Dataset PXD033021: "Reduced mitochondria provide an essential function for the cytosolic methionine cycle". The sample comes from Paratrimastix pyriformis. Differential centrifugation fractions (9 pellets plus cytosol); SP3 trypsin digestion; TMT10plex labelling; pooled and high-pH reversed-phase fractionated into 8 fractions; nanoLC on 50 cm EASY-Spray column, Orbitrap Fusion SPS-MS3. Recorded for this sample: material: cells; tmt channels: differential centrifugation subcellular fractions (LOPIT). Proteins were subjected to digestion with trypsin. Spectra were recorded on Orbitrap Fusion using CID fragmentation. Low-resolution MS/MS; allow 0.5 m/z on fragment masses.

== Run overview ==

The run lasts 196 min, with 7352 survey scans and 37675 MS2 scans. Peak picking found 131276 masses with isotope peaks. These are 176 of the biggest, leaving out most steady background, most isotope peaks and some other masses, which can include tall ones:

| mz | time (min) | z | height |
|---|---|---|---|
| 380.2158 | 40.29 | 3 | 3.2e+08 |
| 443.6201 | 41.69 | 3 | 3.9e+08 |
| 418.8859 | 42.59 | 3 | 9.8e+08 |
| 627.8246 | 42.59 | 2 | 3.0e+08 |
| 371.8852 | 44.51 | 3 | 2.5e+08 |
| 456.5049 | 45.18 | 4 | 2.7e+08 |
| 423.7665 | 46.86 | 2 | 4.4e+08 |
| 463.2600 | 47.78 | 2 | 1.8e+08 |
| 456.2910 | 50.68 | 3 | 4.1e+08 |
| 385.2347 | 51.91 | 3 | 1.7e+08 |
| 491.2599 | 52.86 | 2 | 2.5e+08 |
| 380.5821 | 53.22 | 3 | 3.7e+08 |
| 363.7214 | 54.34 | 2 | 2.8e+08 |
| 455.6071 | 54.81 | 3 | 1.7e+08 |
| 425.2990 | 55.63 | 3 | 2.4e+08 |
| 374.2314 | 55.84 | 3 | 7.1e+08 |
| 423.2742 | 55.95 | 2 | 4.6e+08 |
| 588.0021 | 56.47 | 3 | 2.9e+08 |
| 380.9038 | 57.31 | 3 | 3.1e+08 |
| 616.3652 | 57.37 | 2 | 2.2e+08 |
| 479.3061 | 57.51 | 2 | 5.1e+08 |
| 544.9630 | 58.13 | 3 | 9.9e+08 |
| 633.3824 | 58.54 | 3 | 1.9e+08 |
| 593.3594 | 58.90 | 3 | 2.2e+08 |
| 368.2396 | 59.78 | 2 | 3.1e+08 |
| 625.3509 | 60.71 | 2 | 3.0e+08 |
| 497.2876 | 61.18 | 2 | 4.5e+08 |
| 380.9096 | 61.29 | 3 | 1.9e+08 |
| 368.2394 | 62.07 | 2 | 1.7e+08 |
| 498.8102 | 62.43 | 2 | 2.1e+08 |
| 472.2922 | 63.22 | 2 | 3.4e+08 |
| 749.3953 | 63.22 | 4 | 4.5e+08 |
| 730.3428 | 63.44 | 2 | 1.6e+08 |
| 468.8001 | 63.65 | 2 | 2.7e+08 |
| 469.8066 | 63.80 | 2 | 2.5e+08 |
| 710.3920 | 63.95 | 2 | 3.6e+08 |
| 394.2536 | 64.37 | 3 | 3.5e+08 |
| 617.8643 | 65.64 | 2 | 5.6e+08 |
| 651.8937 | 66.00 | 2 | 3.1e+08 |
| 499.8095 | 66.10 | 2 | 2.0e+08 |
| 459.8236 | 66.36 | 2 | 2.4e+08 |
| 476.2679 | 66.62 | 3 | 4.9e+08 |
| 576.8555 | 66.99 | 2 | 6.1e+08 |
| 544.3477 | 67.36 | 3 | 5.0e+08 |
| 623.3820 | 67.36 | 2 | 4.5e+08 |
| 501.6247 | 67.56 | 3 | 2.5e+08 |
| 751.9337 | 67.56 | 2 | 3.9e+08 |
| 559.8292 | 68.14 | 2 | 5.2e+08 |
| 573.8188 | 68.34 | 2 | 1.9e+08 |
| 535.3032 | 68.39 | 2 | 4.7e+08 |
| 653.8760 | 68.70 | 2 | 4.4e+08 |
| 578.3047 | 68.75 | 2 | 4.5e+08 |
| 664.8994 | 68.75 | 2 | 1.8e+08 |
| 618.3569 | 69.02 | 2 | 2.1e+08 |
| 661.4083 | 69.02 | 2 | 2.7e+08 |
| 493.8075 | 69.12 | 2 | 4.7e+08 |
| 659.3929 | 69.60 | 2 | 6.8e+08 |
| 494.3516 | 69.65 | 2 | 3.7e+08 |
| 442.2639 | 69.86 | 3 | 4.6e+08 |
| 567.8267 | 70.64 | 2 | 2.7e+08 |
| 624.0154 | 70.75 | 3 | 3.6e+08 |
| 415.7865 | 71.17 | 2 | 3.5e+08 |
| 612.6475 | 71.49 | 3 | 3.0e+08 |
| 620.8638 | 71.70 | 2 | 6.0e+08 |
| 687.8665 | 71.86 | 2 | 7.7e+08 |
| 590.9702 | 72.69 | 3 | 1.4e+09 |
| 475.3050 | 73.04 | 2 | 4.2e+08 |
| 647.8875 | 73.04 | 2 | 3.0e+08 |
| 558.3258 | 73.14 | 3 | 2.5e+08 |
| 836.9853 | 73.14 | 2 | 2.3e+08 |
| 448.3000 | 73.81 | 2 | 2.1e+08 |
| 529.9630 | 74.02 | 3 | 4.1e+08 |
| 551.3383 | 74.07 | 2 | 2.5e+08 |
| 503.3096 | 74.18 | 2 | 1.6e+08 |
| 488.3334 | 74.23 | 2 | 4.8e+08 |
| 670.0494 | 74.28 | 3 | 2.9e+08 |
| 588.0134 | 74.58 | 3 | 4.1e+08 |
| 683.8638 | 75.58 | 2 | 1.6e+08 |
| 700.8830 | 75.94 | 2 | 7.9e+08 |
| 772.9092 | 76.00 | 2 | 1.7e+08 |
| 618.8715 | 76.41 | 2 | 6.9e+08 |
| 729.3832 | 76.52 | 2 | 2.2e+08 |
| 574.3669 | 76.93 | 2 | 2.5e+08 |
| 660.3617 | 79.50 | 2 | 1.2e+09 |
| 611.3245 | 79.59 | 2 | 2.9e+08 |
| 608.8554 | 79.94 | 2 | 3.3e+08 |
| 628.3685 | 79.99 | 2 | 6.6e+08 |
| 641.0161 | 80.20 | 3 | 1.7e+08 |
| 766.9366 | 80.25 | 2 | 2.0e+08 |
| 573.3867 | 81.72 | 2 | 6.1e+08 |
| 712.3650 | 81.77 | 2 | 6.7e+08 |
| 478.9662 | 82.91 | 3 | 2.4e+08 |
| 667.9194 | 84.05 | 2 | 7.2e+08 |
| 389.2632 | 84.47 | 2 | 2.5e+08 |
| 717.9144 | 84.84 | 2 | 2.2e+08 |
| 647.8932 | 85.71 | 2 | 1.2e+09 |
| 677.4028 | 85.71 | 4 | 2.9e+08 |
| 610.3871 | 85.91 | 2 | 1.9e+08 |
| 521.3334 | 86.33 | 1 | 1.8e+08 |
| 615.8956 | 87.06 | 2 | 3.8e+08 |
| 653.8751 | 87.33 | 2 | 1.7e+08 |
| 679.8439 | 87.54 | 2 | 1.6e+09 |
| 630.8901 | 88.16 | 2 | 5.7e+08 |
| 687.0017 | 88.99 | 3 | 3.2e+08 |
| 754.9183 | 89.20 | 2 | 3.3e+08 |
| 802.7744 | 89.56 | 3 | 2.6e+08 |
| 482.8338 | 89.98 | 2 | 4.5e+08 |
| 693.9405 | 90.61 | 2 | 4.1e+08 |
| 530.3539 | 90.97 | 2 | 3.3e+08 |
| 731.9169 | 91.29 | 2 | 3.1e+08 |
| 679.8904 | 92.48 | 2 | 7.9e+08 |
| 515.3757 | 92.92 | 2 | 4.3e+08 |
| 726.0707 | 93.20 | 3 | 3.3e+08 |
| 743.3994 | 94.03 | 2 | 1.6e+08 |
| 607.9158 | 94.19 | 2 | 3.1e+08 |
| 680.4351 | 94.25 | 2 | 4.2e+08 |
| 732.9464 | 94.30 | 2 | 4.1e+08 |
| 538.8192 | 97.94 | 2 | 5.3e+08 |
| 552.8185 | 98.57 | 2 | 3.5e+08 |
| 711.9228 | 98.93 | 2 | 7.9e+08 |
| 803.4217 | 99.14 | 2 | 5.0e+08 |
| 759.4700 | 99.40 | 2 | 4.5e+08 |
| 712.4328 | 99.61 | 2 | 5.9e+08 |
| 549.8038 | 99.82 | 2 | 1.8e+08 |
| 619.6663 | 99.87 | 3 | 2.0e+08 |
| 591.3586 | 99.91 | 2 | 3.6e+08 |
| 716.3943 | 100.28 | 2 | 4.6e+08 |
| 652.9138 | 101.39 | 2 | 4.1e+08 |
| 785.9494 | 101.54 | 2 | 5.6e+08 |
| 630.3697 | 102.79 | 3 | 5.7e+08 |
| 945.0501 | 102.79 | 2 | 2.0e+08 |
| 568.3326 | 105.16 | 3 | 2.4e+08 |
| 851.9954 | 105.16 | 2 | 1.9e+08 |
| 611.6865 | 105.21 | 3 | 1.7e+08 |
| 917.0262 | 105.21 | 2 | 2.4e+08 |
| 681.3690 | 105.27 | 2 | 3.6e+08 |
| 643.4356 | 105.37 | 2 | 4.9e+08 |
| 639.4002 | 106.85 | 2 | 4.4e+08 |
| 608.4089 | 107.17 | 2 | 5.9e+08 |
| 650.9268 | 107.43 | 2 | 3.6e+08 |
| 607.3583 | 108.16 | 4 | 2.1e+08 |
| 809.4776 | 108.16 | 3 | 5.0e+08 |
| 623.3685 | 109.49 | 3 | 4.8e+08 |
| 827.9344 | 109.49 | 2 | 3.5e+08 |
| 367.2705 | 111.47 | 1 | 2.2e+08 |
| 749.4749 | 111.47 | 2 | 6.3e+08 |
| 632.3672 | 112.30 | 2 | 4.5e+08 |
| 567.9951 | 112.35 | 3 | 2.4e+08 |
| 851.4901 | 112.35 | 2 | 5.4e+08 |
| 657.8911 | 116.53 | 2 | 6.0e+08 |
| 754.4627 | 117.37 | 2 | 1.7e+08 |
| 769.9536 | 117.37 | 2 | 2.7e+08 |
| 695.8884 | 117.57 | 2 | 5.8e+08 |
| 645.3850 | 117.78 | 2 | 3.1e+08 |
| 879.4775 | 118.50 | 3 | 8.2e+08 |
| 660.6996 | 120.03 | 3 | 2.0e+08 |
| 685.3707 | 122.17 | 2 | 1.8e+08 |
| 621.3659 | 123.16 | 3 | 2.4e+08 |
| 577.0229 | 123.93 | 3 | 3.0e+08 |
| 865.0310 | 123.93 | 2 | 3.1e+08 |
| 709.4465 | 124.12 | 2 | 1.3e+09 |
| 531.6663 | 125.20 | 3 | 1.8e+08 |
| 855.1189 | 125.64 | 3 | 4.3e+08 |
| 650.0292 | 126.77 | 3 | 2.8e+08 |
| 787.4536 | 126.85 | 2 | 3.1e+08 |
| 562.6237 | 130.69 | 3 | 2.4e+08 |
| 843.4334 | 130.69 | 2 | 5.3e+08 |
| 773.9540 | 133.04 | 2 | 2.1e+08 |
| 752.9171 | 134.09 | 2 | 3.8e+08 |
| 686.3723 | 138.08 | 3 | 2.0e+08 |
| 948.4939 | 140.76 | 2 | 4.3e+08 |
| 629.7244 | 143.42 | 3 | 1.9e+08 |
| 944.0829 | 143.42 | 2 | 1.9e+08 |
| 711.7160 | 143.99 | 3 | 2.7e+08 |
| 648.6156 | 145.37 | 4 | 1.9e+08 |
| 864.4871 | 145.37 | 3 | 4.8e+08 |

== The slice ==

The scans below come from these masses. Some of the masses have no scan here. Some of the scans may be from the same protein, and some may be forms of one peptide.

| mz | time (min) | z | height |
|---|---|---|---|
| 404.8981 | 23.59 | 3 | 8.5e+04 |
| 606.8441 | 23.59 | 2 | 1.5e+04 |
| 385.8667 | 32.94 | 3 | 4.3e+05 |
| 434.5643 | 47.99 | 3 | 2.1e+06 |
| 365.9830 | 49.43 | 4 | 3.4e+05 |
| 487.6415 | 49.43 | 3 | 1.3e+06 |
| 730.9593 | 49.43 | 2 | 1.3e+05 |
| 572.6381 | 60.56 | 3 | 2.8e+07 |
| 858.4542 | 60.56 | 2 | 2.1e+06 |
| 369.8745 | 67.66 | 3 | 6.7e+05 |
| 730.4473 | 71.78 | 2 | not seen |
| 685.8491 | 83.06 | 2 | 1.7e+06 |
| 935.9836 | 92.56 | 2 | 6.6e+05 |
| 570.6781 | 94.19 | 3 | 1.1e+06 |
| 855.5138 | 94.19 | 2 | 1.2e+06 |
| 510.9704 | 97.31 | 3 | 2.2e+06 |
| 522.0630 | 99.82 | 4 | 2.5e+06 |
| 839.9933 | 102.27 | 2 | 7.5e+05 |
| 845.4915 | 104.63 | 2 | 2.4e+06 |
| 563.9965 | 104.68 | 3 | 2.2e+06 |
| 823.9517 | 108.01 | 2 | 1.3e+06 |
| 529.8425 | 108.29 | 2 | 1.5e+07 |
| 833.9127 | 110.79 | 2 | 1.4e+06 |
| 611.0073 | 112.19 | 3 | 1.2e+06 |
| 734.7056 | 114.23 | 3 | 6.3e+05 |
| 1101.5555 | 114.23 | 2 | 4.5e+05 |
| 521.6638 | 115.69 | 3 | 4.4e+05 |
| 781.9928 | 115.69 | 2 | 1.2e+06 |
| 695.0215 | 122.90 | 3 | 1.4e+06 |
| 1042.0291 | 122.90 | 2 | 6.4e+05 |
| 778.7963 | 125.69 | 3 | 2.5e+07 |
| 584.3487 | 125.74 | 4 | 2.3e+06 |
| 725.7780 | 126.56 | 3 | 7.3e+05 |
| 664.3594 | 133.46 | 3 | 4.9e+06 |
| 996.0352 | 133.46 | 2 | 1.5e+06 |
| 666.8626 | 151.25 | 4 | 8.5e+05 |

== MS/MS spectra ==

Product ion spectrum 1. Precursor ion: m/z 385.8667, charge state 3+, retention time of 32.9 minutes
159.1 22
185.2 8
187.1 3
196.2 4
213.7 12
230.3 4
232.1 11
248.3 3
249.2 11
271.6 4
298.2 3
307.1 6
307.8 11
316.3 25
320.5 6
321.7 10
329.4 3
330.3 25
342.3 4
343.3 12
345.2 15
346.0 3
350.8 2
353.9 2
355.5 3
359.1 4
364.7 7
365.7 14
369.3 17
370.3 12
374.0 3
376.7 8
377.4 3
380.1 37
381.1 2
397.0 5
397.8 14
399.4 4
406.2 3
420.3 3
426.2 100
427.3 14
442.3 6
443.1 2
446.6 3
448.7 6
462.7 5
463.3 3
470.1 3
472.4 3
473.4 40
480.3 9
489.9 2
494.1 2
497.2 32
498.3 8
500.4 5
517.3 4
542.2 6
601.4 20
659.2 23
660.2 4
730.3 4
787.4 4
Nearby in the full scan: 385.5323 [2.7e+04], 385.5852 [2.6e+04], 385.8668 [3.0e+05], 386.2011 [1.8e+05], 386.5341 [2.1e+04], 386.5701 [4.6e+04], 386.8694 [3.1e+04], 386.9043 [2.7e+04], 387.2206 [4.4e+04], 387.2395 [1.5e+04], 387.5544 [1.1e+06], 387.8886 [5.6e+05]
Best match: [TMT6plex]-DQWAGHGR
Reliability: 99%
Protein: Rho-GAP domain-containing protein (PAPYR_4921, A0ABQ8ULJ9)
What each peak is:
mz,ion
426.2,y4
473.4,b2
380.1,parent-H2O^3
497.2,y5
330.3,b3^2
659.2,b3
159.1,imm W
369.3,y3
345.2,b1
427.3,y4 13C
365.7,b4^2
213.7,y4^2
232.1,y2
249.2,y5^2
480.3,y5-NH3
498.3,y5 13C
660.2,b3 13C
787.4,b5
730.3,b4
342.3,y6^2
406.2,y7^2

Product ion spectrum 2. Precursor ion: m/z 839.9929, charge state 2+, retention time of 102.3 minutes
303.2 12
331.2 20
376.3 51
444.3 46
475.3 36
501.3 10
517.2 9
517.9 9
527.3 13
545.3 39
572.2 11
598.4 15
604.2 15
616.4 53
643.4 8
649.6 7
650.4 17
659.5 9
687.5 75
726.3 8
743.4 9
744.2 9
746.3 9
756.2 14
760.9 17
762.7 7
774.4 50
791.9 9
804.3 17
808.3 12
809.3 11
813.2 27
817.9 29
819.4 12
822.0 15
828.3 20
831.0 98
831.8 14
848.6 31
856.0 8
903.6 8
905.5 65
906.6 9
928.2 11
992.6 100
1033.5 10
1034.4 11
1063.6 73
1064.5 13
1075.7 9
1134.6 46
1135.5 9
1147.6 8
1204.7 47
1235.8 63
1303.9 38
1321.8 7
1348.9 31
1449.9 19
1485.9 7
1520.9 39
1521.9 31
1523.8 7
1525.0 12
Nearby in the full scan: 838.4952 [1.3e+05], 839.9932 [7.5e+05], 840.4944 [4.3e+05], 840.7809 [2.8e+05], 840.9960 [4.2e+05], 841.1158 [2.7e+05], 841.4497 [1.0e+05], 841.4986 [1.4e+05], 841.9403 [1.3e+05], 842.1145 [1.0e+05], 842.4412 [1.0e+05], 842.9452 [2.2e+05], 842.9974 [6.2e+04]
Best match: [TMT6plex]-TLTAASGPFEVK[TMT6plex]
Reliability: 99%
Protein: Uncharacterized protein (PAPYR_1508, A0ABQ8URS9)
What each peak is:
mz,ion
992.6,y7
831.0,parent-H2O^2
687.5,b5
1063.6,y8
905.5,y6
1235.8,y10
616.4,b4
376.3,y1
774.4,b6
1204.7,b10
1134.6,y9
444.3,b2
545.3,b3
1303.9,b11
475.3,y2
848.6,y5
1348.9,y11
331.2,b1
598.4,b4-H2O
1064.5,y8 13C
527.3,b3-H2O
303.2,a1
1135.5,y9 13C
659.5,a5
906.6,y6 13C
1075.7,b9

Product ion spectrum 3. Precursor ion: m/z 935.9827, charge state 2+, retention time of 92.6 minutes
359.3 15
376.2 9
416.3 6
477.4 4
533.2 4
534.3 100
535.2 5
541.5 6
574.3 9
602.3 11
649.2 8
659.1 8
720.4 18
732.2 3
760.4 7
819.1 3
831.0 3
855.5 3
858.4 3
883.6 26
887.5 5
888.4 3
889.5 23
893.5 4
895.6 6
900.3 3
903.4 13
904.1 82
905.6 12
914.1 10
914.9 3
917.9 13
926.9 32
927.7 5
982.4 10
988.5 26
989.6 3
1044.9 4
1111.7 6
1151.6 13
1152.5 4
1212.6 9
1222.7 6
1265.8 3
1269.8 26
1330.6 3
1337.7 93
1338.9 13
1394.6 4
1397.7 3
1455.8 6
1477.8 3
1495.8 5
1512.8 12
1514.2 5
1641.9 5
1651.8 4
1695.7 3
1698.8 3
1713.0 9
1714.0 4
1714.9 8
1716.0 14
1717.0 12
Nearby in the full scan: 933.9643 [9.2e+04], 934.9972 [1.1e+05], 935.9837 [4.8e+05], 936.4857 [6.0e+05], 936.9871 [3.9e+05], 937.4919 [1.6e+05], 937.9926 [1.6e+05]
Best match: [TMT6plex]-EGWGTEVYADGTK[TMT6plex]
Reliability: 99%
Protein: Rho-GAP domain-containing protein (PAPYR_4921, A0ABQ8ULJ9)
What each peak is:
mz,ion
534.3,y3
1337.7,b10
926.9,parent-H2O^2
883.6,y6
1269.8,y10
988.5,b7
889.5,b6
720.4,y5
359.3,b1
1151.6,b8
1338.9,b10 13C
1512.8,y12
602.3,b3
982.4,y7
1212.6,y9
574.3,a3
376.2,y1
649.2,y4
760.4,b5
1111.7,y8
1222.7,b9
416.3,b2
1455.8,y11
535.2,y3 13C
477.4,y2
1394.6,b11
1152.5,b8 13C
989.6,b7 13C
1477.8,b12-H2O

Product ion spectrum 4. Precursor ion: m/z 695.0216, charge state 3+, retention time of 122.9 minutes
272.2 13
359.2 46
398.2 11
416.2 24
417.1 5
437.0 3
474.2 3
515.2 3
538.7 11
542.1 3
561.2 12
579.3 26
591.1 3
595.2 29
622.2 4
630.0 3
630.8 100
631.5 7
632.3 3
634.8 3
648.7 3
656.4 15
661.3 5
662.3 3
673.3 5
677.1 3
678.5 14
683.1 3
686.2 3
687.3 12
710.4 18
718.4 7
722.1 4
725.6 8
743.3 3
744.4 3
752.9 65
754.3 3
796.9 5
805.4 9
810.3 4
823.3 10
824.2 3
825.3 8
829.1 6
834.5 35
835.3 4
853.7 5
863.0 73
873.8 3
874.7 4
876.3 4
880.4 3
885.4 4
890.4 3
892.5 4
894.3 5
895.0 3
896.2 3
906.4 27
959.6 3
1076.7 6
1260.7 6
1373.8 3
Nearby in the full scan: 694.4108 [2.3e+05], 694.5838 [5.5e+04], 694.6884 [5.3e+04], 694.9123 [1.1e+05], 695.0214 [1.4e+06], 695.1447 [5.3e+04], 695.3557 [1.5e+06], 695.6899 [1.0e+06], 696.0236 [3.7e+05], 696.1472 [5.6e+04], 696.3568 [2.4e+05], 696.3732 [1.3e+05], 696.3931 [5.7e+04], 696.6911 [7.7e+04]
Best match: [TMT6plex]-SGPGQSFGELALMYGSPR
Reliability: 99%
Protein: cAMP-dependent protein kinase type I regulatory subunit (PAPYR_9210, A0ABQ8UAK6)
What each peak is:
mz,ion
630.8,b11^2
863.0,b15^2
752.9,b13^2
359.2,y3
834.5,b14^2
595.2,b10^2
906.4,b16^2
579.3,y5
416.2,y4
710.4,y6
656.4,b5
678.5,b12-H2O^2
272.2,y2
687.3,b12^2
398.2,y4-H2O
538.7,b9^2
823.3,y7
805.4,y7-H2O
825.3,b14-H2O^2
1076.7,b9
1260.7,b11
417.1,y4 13C
1373.8,b12
890.4,b7
743.3,b6
824.2,y7 13C

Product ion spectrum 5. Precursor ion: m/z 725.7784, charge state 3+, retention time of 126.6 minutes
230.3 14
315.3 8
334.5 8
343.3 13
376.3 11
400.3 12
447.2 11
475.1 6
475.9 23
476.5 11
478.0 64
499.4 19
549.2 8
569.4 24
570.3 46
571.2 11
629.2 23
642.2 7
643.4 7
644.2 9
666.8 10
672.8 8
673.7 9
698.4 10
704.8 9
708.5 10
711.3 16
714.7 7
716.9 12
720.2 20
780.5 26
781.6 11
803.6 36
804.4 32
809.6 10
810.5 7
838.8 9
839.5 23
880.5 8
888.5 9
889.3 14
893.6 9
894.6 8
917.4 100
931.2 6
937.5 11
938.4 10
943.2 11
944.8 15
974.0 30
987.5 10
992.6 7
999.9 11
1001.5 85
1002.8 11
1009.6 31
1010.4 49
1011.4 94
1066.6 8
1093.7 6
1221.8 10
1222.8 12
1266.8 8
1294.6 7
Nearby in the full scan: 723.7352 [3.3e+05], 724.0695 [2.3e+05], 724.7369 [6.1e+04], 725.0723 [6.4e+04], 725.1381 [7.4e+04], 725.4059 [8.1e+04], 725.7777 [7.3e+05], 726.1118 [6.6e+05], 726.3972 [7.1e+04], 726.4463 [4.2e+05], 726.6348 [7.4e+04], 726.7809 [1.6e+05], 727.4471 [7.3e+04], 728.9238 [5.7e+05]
Best match: [TMT6plex]-IGVAPLLGAAEGATRPALLR
Reliability: 99%
Protein: Rho-GAP domain-containing protein (PAPYR_4921, A0ABQ8ULJ9)
What each peak is:
mz,ion
917.4,y19^2
1001.5,b19^2
478.0,y9^2
570.3,b4
803.6,y16^2
780.5,b6
569.4,y5
720.2,parent-H2O^3
499.4,b3
944.8,b18^2
343.3,b1
400.3,b2
781.6,b6 13C
571.2,b4 13C
698.4,y14^2
708.5,y6-NH3
809.6,y7-NH3
1221.8,b11
893.6,b7
888.5,y18^2 or b17^2
880.5,y8-NH3
315.3,a1
1066.6,y10-NH3
642.2,y13^2
810.5,y7-NH3 13C

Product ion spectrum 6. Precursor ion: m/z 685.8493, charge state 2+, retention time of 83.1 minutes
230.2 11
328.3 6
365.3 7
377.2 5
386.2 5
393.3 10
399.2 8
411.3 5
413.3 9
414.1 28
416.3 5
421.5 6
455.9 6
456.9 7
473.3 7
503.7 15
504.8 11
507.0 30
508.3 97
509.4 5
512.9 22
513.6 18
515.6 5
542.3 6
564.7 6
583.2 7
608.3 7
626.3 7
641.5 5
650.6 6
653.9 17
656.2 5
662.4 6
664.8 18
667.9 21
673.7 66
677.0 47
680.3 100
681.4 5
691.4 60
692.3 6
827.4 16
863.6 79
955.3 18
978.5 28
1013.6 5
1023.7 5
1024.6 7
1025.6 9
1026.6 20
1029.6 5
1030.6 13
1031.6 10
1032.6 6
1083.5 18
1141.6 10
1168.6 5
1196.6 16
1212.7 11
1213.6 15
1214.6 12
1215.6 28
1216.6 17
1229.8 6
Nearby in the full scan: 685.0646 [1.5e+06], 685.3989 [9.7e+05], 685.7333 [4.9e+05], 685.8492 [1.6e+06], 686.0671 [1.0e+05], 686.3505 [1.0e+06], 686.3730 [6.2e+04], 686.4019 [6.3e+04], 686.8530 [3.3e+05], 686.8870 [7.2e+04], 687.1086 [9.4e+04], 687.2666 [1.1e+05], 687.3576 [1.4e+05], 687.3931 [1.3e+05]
Best match: [TMT6plex]-YDGDFQAGLR
Reliability: 99%
Protein: Rho-GAP domain-containing protein (PAPYR_4921, A0ABQ8ULJ9)
What each peak is:
mz,ion
680.3,b4
508.3,b2
863.6,y8
691.4,y6
677.0,parent-H2O^2
978.5,y9
1026.6,b7
955.3,b6
1083.5,b8
1196.6,b9
827.4,b5
393.3,b1
399.2,y4-NH3
365.3,a1
692.3,y6 13C
662.4,b4-H2O
681.4,b4 13C
416.3,y4
509.4,b2 13C
1168.6,a9

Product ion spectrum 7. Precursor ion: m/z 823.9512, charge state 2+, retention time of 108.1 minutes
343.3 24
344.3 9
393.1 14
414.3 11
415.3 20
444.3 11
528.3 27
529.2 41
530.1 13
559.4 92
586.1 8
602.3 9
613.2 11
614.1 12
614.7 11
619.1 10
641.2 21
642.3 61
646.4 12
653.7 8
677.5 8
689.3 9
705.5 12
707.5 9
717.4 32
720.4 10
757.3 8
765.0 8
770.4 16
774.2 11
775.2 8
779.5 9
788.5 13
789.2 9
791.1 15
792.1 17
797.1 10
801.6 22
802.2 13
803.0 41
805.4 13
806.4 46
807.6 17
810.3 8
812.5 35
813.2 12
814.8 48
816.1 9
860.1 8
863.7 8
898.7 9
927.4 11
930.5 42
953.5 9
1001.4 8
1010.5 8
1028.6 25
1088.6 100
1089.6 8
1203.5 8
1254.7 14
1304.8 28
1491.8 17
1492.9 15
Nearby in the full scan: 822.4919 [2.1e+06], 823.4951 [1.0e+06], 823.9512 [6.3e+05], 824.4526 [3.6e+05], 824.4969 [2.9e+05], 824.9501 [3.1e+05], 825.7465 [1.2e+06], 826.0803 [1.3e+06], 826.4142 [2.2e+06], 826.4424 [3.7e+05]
Best match: [TMT6plex]-LTDSAPITPEAFR
Reliability: 99%
Protein: Uncharacterized protein (PAPYR_10654, A0ABQ8U5H4)
What each peak is:
mz,ion
1088.6,y10
559.4,b3
814.8,parent-H2O^2
930.5,y8
717.4,b5
1304.8,y12
1028.6,b8
343.3,b1
1254.7,b10
646.4,b4
444.3,b2
720.4,y6
602.3,y11^2 or y5-NH3
1203.5,y11
1001.4,y9
1010.5,b8-H2O
1089.6,y10 13C

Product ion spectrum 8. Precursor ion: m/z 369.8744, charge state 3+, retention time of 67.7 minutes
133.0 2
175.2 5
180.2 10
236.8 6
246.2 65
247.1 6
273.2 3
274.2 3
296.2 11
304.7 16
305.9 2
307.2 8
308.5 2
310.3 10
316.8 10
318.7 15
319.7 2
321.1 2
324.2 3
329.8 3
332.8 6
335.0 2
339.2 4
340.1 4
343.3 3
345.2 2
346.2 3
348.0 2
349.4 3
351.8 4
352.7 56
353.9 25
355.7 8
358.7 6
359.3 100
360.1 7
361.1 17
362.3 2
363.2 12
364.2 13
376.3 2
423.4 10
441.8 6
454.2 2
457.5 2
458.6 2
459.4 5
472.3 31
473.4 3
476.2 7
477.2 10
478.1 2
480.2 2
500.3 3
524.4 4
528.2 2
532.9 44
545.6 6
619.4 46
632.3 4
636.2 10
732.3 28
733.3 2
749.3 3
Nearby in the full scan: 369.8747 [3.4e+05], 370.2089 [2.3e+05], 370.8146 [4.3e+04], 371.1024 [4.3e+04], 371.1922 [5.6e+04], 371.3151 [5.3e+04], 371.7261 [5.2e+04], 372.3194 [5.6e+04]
Best match: none found

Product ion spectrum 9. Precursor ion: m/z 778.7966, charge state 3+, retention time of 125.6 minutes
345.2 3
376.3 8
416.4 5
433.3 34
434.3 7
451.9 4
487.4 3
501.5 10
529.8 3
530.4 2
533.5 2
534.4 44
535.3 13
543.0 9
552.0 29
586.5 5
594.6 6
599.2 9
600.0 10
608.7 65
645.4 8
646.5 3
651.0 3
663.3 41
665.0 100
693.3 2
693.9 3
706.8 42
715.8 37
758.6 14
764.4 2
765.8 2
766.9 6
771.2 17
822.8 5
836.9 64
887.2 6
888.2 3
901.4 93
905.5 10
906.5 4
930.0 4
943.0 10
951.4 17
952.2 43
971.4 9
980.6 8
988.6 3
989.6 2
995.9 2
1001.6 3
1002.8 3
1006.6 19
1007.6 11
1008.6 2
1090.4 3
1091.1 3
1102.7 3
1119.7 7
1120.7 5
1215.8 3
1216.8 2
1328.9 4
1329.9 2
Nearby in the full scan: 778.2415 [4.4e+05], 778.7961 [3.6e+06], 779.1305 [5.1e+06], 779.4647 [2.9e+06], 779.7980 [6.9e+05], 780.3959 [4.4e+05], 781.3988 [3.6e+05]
Best match: [TMT6plex]-DK[TMT6plex]EAVTIITELETGK[TMT6plex]
Reliability: 99%
Protein: Eukaryotic translation initiation factor 3 subunit B (PAPYR_5684, A0ABQ8UJ95)
What each peak is:
mz,ion
665.0,b8^2
901.4,b12^2
608.7,b7^2
836.9,b11^2
534.4,y3
663.3,y4
715.8,b9^2
433.3,y2
552.0,b6^2 or y8-NH3^2
1006.6,y7
951.4,b13^2
771.2,b10-H2O^2
535.3,y3 13C
1007.6,y7 13C
943.0,b13-H2O^2 or b13-NH3^2
905.5,y6
501.5,b5^2
543.0,b6-H2O^2
599.2,b7-H2O^2
971.4,b14-H2O^2 or b14-NH3^2
645.4,y4-H2O
376.3,y1
434.3,y2 13C
1119.7,y8
1120.7,y8 13C
906.5,y6 13C
451.9,b4^2
1328.9,b8
988.6,y7-H2O
1215.8,b7
646.5,y4-H2O 13C
345.2,b1
1001.6,b5
1102.7,b6
1329.9,b8 13C
1216.8,b7 13C
989.6,y7-H2O 13C

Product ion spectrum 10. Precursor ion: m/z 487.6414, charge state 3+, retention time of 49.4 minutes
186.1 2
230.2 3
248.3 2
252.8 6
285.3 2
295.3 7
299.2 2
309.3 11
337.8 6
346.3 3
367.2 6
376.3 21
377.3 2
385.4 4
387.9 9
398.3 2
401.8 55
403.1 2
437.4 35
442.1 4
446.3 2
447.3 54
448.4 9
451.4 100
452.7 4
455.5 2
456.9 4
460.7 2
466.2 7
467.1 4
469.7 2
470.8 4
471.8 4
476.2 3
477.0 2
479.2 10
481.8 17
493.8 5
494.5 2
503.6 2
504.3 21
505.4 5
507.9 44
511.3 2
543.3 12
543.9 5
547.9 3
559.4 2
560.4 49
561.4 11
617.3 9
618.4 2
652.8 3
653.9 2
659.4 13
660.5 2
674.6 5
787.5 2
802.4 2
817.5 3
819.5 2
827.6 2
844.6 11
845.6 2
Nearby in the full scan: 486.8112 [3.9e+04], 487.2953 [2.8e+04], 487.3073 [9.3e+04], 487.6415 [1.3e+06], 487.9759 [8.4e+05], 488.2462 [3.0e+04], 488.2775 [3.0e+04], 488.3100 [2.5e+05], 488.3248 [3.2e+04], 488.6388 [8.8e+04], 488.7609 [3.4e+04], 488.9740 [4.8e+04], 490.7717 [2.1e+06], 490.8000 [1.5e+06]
Best match: [TMT6plex]-HHIGQVLAK[TMT6plex]
Reliability: 99%
Protein: cAMP-dependent protein kinase type I regulatory subunit (PAPYR_9210, A0ABQ8UAK6)
What each peak is:
mz,ion
451.4,b6^2
401.8,b5^2
447.3,y2
560.4,y3
507.9,b7^2
504.3,b2
376.3,y1
481.8,parent-H2O^3
659.4,y4
543.3,b8^2
309.3,b3^2
844.6,y6
561.4,y3 13C
479.2,y7^2
617.3,b3
448.4,y2 13C
367.2,b1
337.8,b4^2
505.4,b2 13C
547.9,y8^2
660.5,y4 13C
377.3,y1 13C
845.6,y6 13C
618.4,b3 13C
787.5,y5
802.4,b5

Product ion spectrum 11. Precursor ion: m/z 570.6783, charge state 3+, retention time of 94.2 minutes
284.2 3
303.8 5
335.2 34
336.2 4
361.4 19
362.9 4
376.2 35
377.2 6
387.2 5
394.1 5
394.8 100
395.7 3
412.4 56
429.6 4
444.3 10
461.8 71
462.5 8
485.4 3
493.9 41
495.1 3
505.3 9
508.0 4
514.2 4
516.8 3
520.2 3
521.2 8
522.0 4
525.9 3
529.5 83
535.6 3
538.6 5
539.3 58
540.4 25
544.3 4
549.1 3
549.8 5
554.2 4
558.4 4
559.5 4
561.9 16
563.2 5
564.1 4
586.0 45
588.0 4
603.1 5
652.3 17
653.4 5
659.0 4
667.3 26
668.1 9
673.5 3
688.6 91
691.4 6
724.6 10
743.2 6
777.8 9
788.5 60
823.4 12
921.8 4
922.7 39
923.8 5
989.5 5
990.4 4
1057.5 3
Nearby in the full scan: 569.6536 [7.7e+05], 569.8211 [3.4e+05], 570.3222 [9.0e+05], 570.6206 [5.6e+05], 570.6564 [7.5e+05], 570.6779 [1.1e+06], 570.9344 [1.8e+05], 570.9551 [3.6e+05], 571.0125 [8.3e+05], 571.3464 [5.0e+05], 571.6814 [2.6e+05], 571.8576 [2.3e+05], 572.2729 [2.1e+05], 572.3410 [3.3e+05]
Best match: [TMT6plex]-AAAAPIVVPGEEK[TMT6plex]
Reliability: 98%
Protein: Smad nuclear-interacting protein 1 (PAPYR_8050, A0ABQ8UBJ4)
What each peak is:
mz,ion
394.8,y5^2
461.8,b8^2
788.5,y5
539.3,b10^2
412.4,b7^2
493.9,y7^2
922.7,b8
376.2,y1
823.4,b7
444.3,y6^2
724.6,b6
505.3,y2
377.2,y1 13C
691.4,y4
923.8,b8 13C
362.9,b6^2
673.5,y4-H2O

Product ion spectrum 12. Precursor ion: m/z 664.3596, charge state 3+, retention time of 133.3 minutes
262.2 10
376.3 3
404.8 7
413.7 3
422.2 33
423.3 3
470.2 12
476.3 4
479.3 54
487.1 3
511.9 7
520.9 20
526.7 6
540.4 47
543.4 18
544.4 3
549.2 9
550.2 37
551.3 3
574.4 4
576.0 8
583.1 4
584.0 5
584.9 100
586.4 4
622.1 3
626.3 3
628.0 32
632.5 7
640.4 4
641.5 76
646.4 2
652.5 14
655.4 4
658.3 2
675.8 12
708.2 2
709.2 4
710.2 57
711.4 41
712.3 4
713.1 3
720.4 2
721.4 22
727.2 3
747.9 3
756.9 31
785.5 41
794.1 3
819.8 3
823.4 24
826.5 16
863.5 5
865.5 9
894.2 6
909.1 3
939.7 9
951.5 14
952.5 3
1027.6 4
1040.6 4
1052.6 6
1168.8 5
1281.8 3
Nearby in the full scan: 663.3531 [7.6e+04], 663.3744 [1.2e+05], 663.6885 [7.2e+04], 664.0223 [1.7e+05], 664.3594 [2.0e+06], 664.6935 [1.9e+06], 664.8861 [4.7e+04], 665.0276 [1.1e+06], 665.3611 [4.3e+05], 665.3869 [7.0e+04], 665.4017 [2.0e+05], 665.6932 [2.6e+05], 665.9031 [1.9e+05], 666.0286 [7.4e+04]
Best match: [TMT6plex]-LTVPSVLTGALC[Carbamidomethyl]AGC[Carbamidomethyl]SR
Reliability: 99%
Protein: Uncharacterized protein (PAPYR_10654, A0ABQ8U5H4)
What each peak is:
mz,ion
584.9,b10^2
641.5,b11^2
710.2,y6
479.3,y4
540.4,b9-H2O^2
785.5,b14^2
550.2,y5
422.2,y3
756.9,b13^2
823.4,y7
721.4,b12^2
520.9,b8^2
543.4,b3
826.5,b6
951.5,y9
262.2,y2
865.5,b15^2
549.2,b9^2
939.7,b7
576.0,b10-H2O^2
511.9,b8-H2O^2
526.7,y10^2
1052.6,y10
1168.8,b10
640.4,b4
1040.6,b8
476.3,y9^2
544.4,b3 13C
909.1,b16^2
1281.8,b11
952.5,y9 13C
551.3,y5 13C
423.3,y3 13C

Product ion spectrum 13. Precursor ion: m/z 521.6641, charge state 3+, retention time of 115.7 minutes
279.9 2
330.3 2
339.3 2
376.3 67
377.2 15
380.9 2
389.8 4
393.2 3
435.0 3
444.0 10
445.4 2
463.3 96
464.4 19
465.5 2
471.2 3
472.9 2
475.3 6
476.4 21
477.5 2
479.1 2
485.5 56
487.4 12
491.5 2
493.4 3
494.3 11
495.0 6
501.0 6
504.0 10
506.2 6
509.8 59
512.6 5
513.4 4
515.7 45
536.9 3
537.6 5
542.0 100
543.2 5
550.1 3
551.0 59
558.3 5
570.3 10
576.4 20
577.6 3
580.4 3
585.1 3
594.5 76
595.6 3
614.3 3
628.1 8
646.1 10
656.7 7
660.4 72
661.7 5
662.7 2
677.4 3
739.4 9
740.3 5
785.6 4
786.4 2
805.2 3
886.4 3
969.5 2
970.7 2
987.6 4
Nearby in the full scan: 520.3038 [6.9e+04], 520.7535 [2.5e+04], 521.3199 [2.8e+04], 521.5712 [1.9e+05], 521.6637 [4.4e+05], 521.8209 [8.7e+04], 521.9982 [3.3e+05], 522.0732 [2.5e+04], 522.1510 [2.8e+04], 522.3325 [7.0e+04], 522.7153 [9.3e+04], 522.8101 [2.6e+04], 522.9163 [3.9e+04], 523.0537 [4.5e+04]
Best match: [TMT6plex]-SILLETTLSK[TMT6plex]
Reliability: 99%
Protein: cAMP-dependent protein kinase type I regulatory subunit (PAPYR_9210, A0ABQ8UAK6)
What each peak is:
mz,ion
542.0,b8-H2O^2
463.3,y2
594.5,b9^2
660.4,y4-NH3
376.3,y1
551.0,b8^2
485.5,b7-H2O^2
515.7,parent-H2O^3
576.4,y3
464.4,y2 13C
377.2,y1 13C
494.3,b7^2
444.0,b6^2
987.6,b7
389.8,y5^2
785.6,b5
577.6,y3 13C
677.4,y4
786.4,b5 13C

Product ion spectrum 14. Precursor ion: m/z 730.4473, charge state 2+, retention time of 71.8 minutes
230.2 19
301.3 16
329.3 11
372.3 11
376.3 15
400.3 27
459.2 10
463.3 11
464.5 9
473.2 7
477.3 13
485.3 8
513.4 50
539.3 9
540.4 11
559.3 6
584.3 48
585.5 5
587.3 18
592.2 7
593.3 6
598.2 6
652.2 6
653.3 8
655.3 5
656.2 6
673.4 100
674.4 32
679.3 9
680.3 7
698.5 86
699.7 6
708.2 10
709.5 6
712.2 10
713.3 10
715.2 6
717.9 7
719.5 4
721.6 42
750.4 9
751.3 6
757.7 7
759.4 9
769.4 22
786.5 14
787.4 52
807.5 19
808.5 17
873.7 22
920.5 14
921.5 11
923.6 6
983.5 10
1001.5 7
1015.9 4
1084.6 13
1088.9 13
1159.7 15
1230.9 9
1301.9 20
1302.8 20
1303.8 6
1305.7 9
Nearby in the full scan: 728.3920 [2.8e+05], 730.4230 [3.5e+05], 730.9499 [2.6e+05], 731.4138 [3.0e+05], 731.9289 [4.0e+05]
Best match: [TMT6plex]-AASQSLPVTK[TMT6plex]
Reliability: 99%
Protein: Uncharacterized protein (PAPYR_1637, A0ABQ8US25)
What each peak is:
mz,ion
673.4,y4
787.4,b6
721.6,parent-H2O^2
873.7,y6
769.4,b6-H2O
587.3,b4
301.3,b1
1159.7,y9
376.3,y1
786.5,y5
477.3,y2
1084.6,b9
372.3,b2
983.5,b8
459.2,b3
1001.5,y7

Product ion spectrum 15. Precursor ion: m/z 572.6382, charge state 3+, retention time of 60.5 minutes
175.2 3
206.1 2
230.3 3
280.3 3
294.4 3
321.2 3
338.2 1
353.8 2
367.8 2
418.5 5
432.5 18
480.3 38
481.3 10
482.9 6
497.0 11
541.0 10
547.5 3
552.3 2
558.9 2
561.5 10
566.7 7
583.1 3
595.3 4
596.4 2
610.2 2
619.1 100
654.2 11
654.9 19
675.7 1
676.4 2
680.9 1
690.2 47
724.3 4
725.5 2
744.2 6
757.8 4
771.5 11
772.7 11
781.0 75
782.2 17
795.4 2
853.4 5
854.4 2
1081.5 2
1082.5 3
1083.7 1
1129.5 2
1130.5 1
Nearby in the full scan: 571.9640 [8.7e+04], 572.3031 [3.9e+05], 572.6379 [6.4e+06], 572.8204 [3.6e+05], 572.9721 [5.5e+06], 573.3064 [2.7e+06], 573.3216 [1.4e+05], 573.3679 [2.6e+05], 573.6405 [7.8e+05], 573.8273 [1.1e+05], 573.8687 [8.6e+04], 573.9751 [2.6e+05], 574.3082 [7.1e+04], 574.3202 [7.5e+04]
Best match: [TMT6plex]-K[TMT6plex]FEEEDAAYR
Reliability: 99%
Protein: Eukaryotic translation initiation factor 3 subunit B (PAPYR_5684, A0ABQ8UJ95)
What each peak is:
mz,ion
619.1,b6^2
690.2,b8^2
480.3,y4
432.5,b3^2
654.2,b7^2
497.0,b4^2
771.5,b9^2
481.3,y4 13C
561.5,b5^2
566.7,parent-H2O^3
482.9,y8-H2O^2
853.4,y7
595.3,y5
724.3,y6
294.4,b1^2
175.2,y1
321.2,y2-NH3
854.4,y7 13C
367.8,b2^2
725.5,y6 13C
596.4,y5 13C
1129.5,y9
1130.5,y9 13C
338.2,y2

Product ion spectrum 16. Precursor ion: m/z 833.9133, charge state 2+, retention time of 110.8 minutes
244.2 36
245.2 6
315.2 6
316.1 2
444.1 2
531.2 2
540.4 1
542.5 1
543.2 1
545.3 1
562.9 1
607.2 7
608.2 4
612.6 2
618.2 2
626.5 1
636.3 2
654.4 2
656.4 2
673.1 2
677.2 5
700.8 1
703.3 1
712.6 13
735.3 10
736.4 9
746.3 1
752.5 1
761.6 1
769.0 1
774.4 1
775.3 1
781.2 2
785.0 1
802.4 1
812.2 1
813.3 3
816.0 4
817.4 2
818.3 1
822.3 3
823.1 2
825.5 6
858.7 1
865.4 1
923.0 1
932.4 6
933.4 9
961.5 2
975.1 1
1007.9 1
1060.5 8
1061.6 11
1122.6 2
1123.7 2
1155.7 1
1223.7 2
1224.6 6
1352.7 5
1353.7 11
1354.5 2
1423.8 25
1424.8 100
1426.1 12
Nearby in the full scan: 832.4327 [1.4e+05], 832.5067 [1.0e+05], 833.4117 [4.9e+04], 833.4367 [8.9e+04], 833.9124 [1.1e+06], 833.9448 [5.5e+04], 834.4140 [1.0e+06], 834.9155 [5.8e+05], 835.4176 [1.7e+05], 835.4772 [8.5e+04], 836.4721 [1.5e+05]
Best match: [TMT6plex]-AYGDVPEVYEAPQ
Reliability: 99%
Protein: Eukaryotic translation initiation factor 3 subunit B (PAPYR_5684, A0ABQ8UJ95)
What each peak is:
mz,ion
244.2,y2
1423.8,b11
735.3,b5
933.4,a7
1060.5,b8
607.2,y5
315.2,y3
932.4,y8
1352.7,b10
618.2,b4-H2O
1223.7,b9
817.4,y7-H2O

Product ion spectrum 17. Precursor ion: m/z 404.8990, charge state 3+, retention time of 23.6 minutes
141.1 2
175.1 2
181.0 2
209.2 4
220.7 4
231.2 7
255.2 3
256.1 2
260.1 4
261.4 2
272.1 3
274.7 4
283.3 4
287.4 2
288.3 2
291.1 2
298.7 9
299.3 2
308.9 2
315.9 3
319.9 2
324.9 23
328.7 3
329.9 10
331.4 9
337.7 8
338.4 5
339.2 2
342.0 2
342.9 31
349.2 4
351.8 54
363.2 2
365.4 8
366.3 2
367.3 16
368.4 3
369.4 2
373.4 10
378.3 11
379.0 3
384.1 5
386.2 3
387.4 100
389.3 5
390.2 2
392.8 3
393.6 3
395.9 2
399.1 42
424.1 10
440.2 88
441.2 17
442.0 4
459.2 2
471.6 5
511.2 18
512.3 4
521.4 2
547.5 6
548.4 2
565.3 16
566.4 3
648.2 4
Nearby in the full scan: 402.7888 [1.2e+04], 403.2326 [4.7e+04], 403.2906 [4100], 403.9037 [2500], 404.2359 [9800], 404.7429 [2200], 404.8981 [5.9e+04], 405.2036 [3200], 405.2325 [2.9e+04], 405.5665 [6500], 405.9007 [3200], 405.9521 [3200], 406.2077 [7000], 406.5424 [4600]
Best match: [TMT6plex]-HPTHAPAPR
Reliability: 99%
Protein: Uncharacterized protein (PAPYR_10654, A0ABQ8U5H4)
What each peak is:
mz,ion
387.4,b5^2
440.2,y4
351.8,b4^2
399.1,parent-H2O^3
342.9,b4-H2O^2
324.9,y6^2
511.2,y5
441.2,y4 13C
565.3,b3
367.3,b1
378.3,b5-H2O^2
424.1,y8^2
648.2,y6
220.7,y4^2
512.3,y5 13C
272.1,y2
566.4,b3 13C
368.4,b1 13C

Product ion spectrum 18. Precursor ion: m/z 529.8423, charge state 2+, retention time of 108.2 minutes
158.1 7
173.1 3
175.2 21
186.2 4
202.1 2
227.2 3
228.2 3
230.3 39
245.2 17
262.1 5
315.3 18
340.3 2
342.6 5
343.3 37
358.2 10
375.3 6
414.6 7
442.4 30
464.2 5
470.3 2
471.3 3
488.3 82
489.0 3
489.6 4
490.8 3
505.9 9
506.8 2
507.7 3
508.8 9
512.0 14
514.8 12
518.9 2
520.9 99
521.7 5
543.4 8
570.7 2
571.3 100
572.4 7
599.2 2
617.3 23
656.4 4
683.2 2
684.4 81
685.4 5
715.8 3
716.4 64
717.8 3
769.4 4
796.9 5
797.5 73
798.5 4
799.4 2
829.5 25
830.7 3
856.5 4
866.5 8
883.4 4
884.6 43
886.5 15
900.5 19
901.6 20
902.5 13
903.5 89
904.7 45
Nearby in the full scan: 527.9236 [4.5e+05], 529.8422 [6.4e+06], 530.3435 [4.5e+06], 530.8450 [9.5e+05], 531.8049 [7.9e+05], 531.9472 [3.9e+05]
Best match: [TMT6plex]-LVELLSR
Reliability: 99%
Protein: Uncharacterized protein (PAPYR_10654, A0ABQ8U5H4)
What each peak is:
mz,ion
571.3,b3
520.9,parent-H2O^2
488.3,y4
684.4,b4
797.5,b5
716.4,y6
884.6,b6
343.3,b1
442.4,b2
617.3,y5
175.2,y1
315.3,a1
358.2,y3-NH3
866.5,b6-H2O
543.4,a3
158.1,y1-NH3
572.4,b3 13C
375.3,y3
262.1,y2
685.4,b4 13C
856.5,a6
798.5,b5 13C
471.3,y4-NH3
470.3,y4-H2O

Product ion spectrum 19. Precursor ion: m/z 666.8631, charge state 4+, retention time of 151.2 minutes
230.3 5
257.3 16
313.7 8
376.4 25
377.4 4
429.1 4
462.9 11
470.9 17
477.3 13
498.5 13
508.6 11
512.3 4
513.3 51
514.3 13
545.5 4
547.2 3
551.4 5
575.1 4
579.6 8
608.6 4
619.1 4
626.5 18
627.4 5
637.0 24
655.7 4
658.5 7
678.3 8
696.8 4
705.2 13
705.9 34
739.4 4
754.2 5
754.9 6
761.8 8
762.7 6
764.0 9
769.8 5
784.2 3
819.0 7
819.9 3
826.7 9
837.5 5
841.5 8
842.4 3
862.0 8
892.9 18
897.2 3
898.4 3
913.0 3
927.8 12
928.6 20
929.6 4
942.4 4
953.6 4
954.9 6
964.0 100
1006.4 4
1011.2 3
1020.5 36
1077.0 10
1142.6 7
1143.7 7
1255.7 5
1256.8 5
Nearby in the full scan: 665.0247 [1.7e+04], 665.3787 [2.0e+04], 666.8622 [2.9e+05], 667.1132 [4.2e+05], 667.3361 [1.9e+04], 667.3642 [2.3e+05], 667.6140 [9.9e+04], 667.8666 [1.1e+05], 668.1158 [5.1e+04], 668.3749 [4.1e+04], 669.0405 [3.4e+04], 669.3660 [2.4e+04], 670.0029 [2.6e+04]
Best match: [TMT6plex]-IFGMYTAELHDEFAAILHK[TMT6plex]
Reliability: 99%
Protein: Uncharacterized protein (PAPYR_10654, A0ABQ8U5H4)
What each peak is:
mz,ion
513.3,y2
376.4,y1
637.0,y9^2
626.5,y3
892.9,b13^2
470.9,y10^3
257.3,y2^2
514.3,y2 13C
927.8,b14^2
508.6,y11^3
1077.0,b17^2
764.0,b18^3
826.7,y12^2
841.5,b5
678.3,b4
579.6,y8^2
313.7,y3^2
862.0,y13^2
819.0,b12^2
1142.6,b8
1143.7,b8 13C
627.4,y3 13C
1255.7,b9
377.4,y1 13C
942.4,b6
547.2,b3
842.4,b5 13C

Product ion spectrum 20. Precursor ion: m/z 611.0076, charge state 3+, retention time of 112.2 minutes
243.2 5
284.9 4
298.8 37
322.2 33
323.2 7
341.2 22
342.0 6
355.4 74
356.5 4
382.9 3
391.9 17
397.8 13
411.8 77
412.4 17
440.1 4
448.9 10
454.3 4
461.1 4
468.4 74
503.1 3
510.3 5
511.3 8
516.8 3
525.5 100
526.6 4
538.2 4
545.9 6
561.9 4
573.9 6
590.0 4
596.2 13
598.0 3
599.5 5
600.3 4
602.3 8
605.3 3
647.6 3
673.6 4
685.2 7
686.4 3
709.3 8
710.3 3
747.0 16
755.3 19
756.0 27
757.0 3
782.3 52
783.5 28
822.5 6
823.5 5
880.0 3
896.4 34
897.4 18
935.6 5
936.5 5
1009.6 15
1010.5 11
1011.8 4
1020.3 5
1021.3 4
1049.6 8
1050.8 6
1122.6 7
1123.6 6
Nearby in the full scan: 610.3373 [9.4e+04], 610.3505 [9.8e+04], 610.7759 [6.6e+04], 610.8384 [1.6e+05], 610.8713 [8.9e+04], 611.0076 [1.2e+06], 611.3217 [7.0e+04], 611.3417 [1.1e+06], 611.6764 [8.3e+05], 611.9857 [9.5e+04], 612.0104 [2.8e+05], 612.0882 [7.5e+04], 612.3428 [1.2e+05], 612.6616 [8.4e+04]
Best match: [TMT6plex]-THQIILNPFTDFR
Reliability: 99%
Protein: Eukaryotic translation initiation factor 3 subunit B (PAPYR_5684, A0ABQ8UJ95)
What each peak is:
mz,ion
525.5,b7^2
411.8,b5^2
468.4,b6^2 or b2
355.4,b4^2
782.3,y6
298.8,b3^2
896.4,y7
322.2,y2
783.5,y6 13C
755.3,b11^2
897.4,y7 13C
391.9,y6^2
1009.6,y8
596.2,b3
1010.5,y8 13C
448.9,y7^2
709.3,b4
1049.6,b7
1122.6,y9
685.2,y5
822.5,b5
1050.8,b7 13C
573.9,b8^2
1123.6,y9 13C
935.6,b6
561.9,y9^2
538.2,y4
686.4,y5 13C
710.3,b4 13C

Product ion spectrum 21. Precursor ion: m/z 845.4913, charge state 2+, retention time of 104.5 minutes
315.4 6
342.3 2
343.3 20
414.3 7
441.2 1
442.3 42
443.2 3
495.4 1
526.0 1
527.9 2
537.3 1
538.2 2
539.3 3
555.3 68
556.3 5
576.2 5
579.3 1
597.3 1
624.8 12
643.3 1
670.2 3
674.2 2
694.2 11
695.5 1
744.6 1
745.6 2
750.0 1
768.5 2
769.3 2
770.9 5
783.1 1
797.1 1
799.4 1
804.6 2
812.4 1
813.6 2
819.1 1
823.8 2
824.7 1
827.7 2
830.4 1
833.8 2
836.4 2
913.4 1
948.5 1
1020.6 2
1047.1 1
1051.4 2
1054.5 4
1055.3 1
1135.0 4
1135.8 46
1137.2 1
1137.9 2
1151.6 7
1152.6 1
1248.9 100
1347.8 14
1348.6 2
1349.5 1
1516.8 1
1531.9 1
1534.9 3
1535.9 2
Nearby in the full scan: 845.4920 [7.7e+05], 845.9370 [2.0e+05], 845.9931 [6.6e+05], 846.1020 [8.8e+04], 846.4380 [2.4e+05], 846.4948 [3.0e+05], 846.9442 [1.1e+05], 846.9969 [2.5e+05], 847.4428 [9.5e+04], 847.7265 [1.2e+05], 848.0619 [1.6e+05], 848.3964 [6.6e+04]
Best match: [TMT6plex]-IVPPPASEDPIAVR
Reliability: 99%
Protein: Uncharacterized protein (PAPYR_10654, A0ABQ8U5H4)
What each peak is:
mz,ion
1248.9,y12
555.3,y5
1135.8,b9
442.3,b2
343.3,b1
1347.8,y13
624.8,y12^2
1151.6,y11
414.3,a2
315.4,a1
576.2,y11^2
556.3,y5 13C
1054.5,y10
670.2,y6
539.3,b3
443.2,b2 13C
1020.6,b8
538.2,y5-NH3
1348.6,y13 13C
1152.6,y11 13C

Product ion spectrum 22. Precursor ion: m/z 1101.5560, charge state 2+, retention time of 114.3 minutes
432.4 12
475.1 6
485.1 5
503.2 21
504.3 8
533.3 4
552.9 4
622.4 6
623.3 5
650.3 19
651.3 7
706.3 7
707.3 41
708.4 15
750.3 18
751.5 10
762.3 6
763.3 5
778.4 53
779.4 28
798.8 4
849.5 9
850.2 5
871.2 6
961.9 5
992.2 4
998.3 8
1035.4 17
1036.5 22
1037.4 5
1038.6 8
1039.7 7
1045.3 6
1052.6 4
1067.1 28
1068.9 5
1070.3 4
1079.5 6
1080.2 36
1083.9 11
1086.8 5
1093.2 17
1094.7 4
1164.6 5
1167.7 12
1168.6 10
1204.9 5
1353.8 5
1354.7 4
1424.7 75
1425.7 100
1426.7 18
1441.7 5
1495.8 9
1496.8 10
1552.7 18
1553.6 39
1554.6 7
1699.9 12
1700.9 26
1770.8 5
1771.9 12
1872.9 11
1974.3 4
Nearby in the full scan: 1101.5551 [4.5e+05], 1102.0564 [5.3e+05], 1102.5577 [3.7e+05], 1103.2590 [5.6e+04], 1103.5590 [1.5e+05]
Best match: [TMT6plex]-TTAFGAPYEWSTQASLSR
Reliability: 99%
Protein: Uncharacterized protein (PAPYR_1508, A0ABQ8URS9)
What each peak is:
mz,ion
1424.7,y12
778.4,b6
707.3,b5
779.4,b6 13C
503.2,b3
650.3,b4
1552.7,y14
750.3,a6
1035.4,y9
708.4,b5 13C
1167.7,b9
432.4,b2
1699.9,y15
1496.8,y13 13C
1168.6,b9 13C
1495.8,y13
849.5,y8
1038.6,b8
504.3,b3 13C
651.3,b4 13C
1039.7,b8 13C
762.3,y7
622.4,a4
475.1,a3
1353.8,b10
485.1,b3-H2O
1164.6,y10
1770.8,y16
1354.7,b10 13C
533.3,y5

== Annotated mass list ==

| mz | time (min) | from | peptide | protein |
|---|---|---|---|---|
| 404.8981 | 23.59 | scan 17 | [TMT6plex]-HPTHAPAPR | Uncharacterized protein (A0ABQ8U5H4) |
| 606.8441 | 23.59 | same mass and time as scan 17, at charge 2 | [TMT6plex]-HPTHAPAPR | Uncharacterized protein (A0ABQ8U5H4) |
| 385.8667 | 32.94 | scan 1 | [TMT6plex]-DQWAGHGR | Rho-GAP domain-containing protein (A0ABQ8ULJ9) |
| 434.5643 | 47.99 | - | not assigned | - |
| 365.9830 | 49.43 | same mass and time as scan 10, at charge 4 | [TMT6plex]-HHIGQVLAK[TMT6plex] | cAMP-dependent protein kinase type I regulatory subunit (A0ABQ8UAK6) |
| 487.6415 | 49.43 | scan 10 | [TMT6plex]-HHIGQVLAK[TMT6plex] | cAMP-dependent protein kinase type I regulatory subunit (A0ABQ8UAK6) |
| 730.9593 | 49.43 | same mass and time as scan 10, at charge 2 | [TMT6plex]-HHIGQVLAK[TMT6plex] | cAMP-dependent protein kinase type I regulatory subunit (A0ABQ8UAK6) |
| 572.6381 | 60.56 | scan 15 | [TMT6plex]-K[TMT6plex]FEEEDAAYR | Eukaryotic translation initiation factor 3 subunit B (A0ABQ8UJ95) |
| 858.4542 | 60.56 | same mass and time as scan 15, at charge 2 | [TMT6plex]-K[TMT6plex]FEEEDAAYR | Eukaryotic translation initiation factor 3 subunit B (A0ABQ8UJ95) |
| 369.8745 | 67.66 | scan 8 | not assigned | - |
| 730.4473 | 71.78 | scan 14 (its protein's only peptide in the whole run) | [TMT6plex]-AASQSLPVTK[TMT6plex] | Uncharacterized protein (A0ABQ8US25) (rests on one peptide) |
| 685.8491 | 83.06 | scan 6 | [TMT6plex]-YDGDFQAGLR | Rho-GAP domain-containing protein (A0ABQ8ULJ9) |
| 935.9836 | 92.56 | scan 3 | [TMT6plex]-EGWGTEVYADGTK[TMT6plex] | Rho-GAP domain-containing protein (A0ABQ8ULJ9) |
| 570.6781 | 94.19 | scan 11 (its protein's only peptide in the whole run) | [TMT6plex]-AAAAPIVVPGEEK[TMT6plex] | Smad nuclear-interacting protein 1 (A0ABQ8UBJ4) (rests on one peptide) |
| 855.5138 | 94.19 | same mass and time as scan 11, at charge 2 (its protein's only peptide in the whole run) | [TMT6plex]-AAAAPIVVPGEEK[TMT6plex] | Smad nuclear-interacting protein 1 (A0ABQ8UBJ4) (rests on one peptide) |
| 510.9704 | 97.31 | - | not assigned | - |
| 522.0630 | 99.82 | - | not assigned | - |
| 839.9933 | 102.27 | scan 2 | [TMT6plex]-TLTAASGPFEVK[TMT6plex] | Uncharacterized protein (A0ABQ8URS9) |
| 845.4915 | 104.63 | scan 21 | [TMT6plex]-IVPPPASEDPIAVR | Uncharacterized protein (A0ABQ8U5H4) |
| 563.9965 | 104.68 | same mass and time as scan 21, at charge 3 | [TMT6plex]-IVPPPASEDPIAVR | Uncharacterized protein (A0ABQ8U5H4) |
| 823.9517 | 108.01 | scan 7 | [TMT6plex]-LTDSAPITPEAFR | Uncharacterized protein (A0ABQ8U5H4) |
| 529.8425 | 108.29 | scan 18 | [TMT6plex]-LVELLSR | Uncharacterized protein (A0ABQ8U5H4) |
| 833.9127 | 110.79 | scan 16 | [TMT6plex]-AYGDVPEVYEAPQ | Eukaryotic translation initiation factor 3 subunit B (A0ABQ8UJ95) |
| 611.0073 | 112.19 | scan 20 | [TMT6plex]-THQIILNPFTDFR | Eukaryotic translation initiation factor 3 subunit B (A0ABQ8UJ95) |
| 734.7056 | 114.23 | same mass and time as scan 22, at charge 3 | [TMT6plex]-TTAFGAPYEWSTQASLSR | Uncharacterized protein (A0ABQ8URS9) |
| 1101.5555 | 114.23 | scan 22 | [TMT6plex]-TTAFGAPYEWSTQASLSR | Uncharacterized protein (A0ABQ8URS9) |
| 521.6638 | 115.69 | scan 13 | [TMT6plex]-SILLETTLSK[TMT6plex] | cAMP-dependent protein kinase type I regulatory subunit (A0ABQ8UAK6) |
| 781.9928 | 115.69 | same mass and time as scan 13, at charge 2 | [TMT6plex]-SILLETTLSK[TMT6plex] | cAMP-dependent protein kinase type I regulatory subunit (A0ABQ8UAK6) |
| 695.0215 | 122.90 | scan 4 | [TMT6plex]-SGPGQSFGELALMYGSPR | cAMP-dependent protein kinase type I regulatory subunit (A0ABQ8UAK6) |
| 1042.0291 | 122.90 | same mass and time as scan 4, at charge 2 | [TMT6plex]-SGPGQSFGELALMYGSPR | cAMP-dependent protein kinase type I regulatory subunit (A0ABQ8UAK6) |
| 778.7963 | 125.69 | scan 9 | [TMT6plex]-DK[TMT6plex]EAVTIITELETGK[TMT6plex] | Eukaryotic translation initiation factor 3 subunit B (A0ABQ8UJ95) |
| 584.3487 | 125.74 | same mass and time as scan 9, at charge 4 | [TMT6plex]-DK[TMT6plex]EAVTIITELETGK[TMT6plex] | Eukaryotic translation initiation factor 3 subunit B (A0ABQ8UJ95) |
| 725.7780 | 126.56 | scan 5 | [TMT6plex]-IGVAPLLGAAEGATRPALLR | Rho-GAP domain-containing protein (A0ABQ8ULJ9) |
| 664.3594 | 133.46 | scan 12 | [TMT6plex]-LTVPSVLTGALC[Carbamidomethyl]AGC[Carbamidomethyl]SR | Uncharacterized protein (A0ABQ8U5H4) |
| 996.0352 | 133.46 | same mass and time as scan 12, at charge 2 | [TMT6plex]-LTVPSVLTGALC[Carbamidomethyl]AGC[Carbamidomethyl]SR | Uncharacterized protein (A0ABQ8U5H4) |
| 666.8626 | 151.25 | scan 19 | [TMT6plex]-IFGMYTAELHDEFAAILHK[TMT6plex] | Uncharacterized protein (A0ABQ8U5H4) |

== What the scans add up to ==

- Scans 1, 3, 5 and 6: 4 peptides of Rho-GAP domain-containing protein (PAPYR_4921, A0ABQ8ULJ9). These scans cover residues 1337-1356, 1540-1547, 1630-1639 and 1759-1771 of its 2177 residues.
- Scans 2 and 22: 2 peptides of Uncharacterized protein (PAPYR_1508, A0ABQ8URS9). These scans cover residues 189-200 and 467-484 of its 703 residues.
- Scans 4, 10 and 13: 3 peptides of cAMP-dependent protein kinase type I regulatory subunit (PAPYR_9210, A0ABQ8UAK6). These scans cover residues 137-145, 209-226 and 248-257 of its 396 residues.
- Scans 7, 12, 17, 18, 19 and 21: 6 peptides of Uncharacterized protein (PAPYR_10654, A0ABQ8U5H4). These scans cover residues 111-119, 447-463, 509-521, 608-621, 857-875 and 903-909 of its 2111 residues.
- Scans 9, 15, 16 and 20: 4 peptides of Eukaryotic translation initiation factor 3 subunit B (PAPYR_5684, A0ABQ8UJ95). These scans cover residues 108-133, 251-265 and 617-626 of its 745 residues.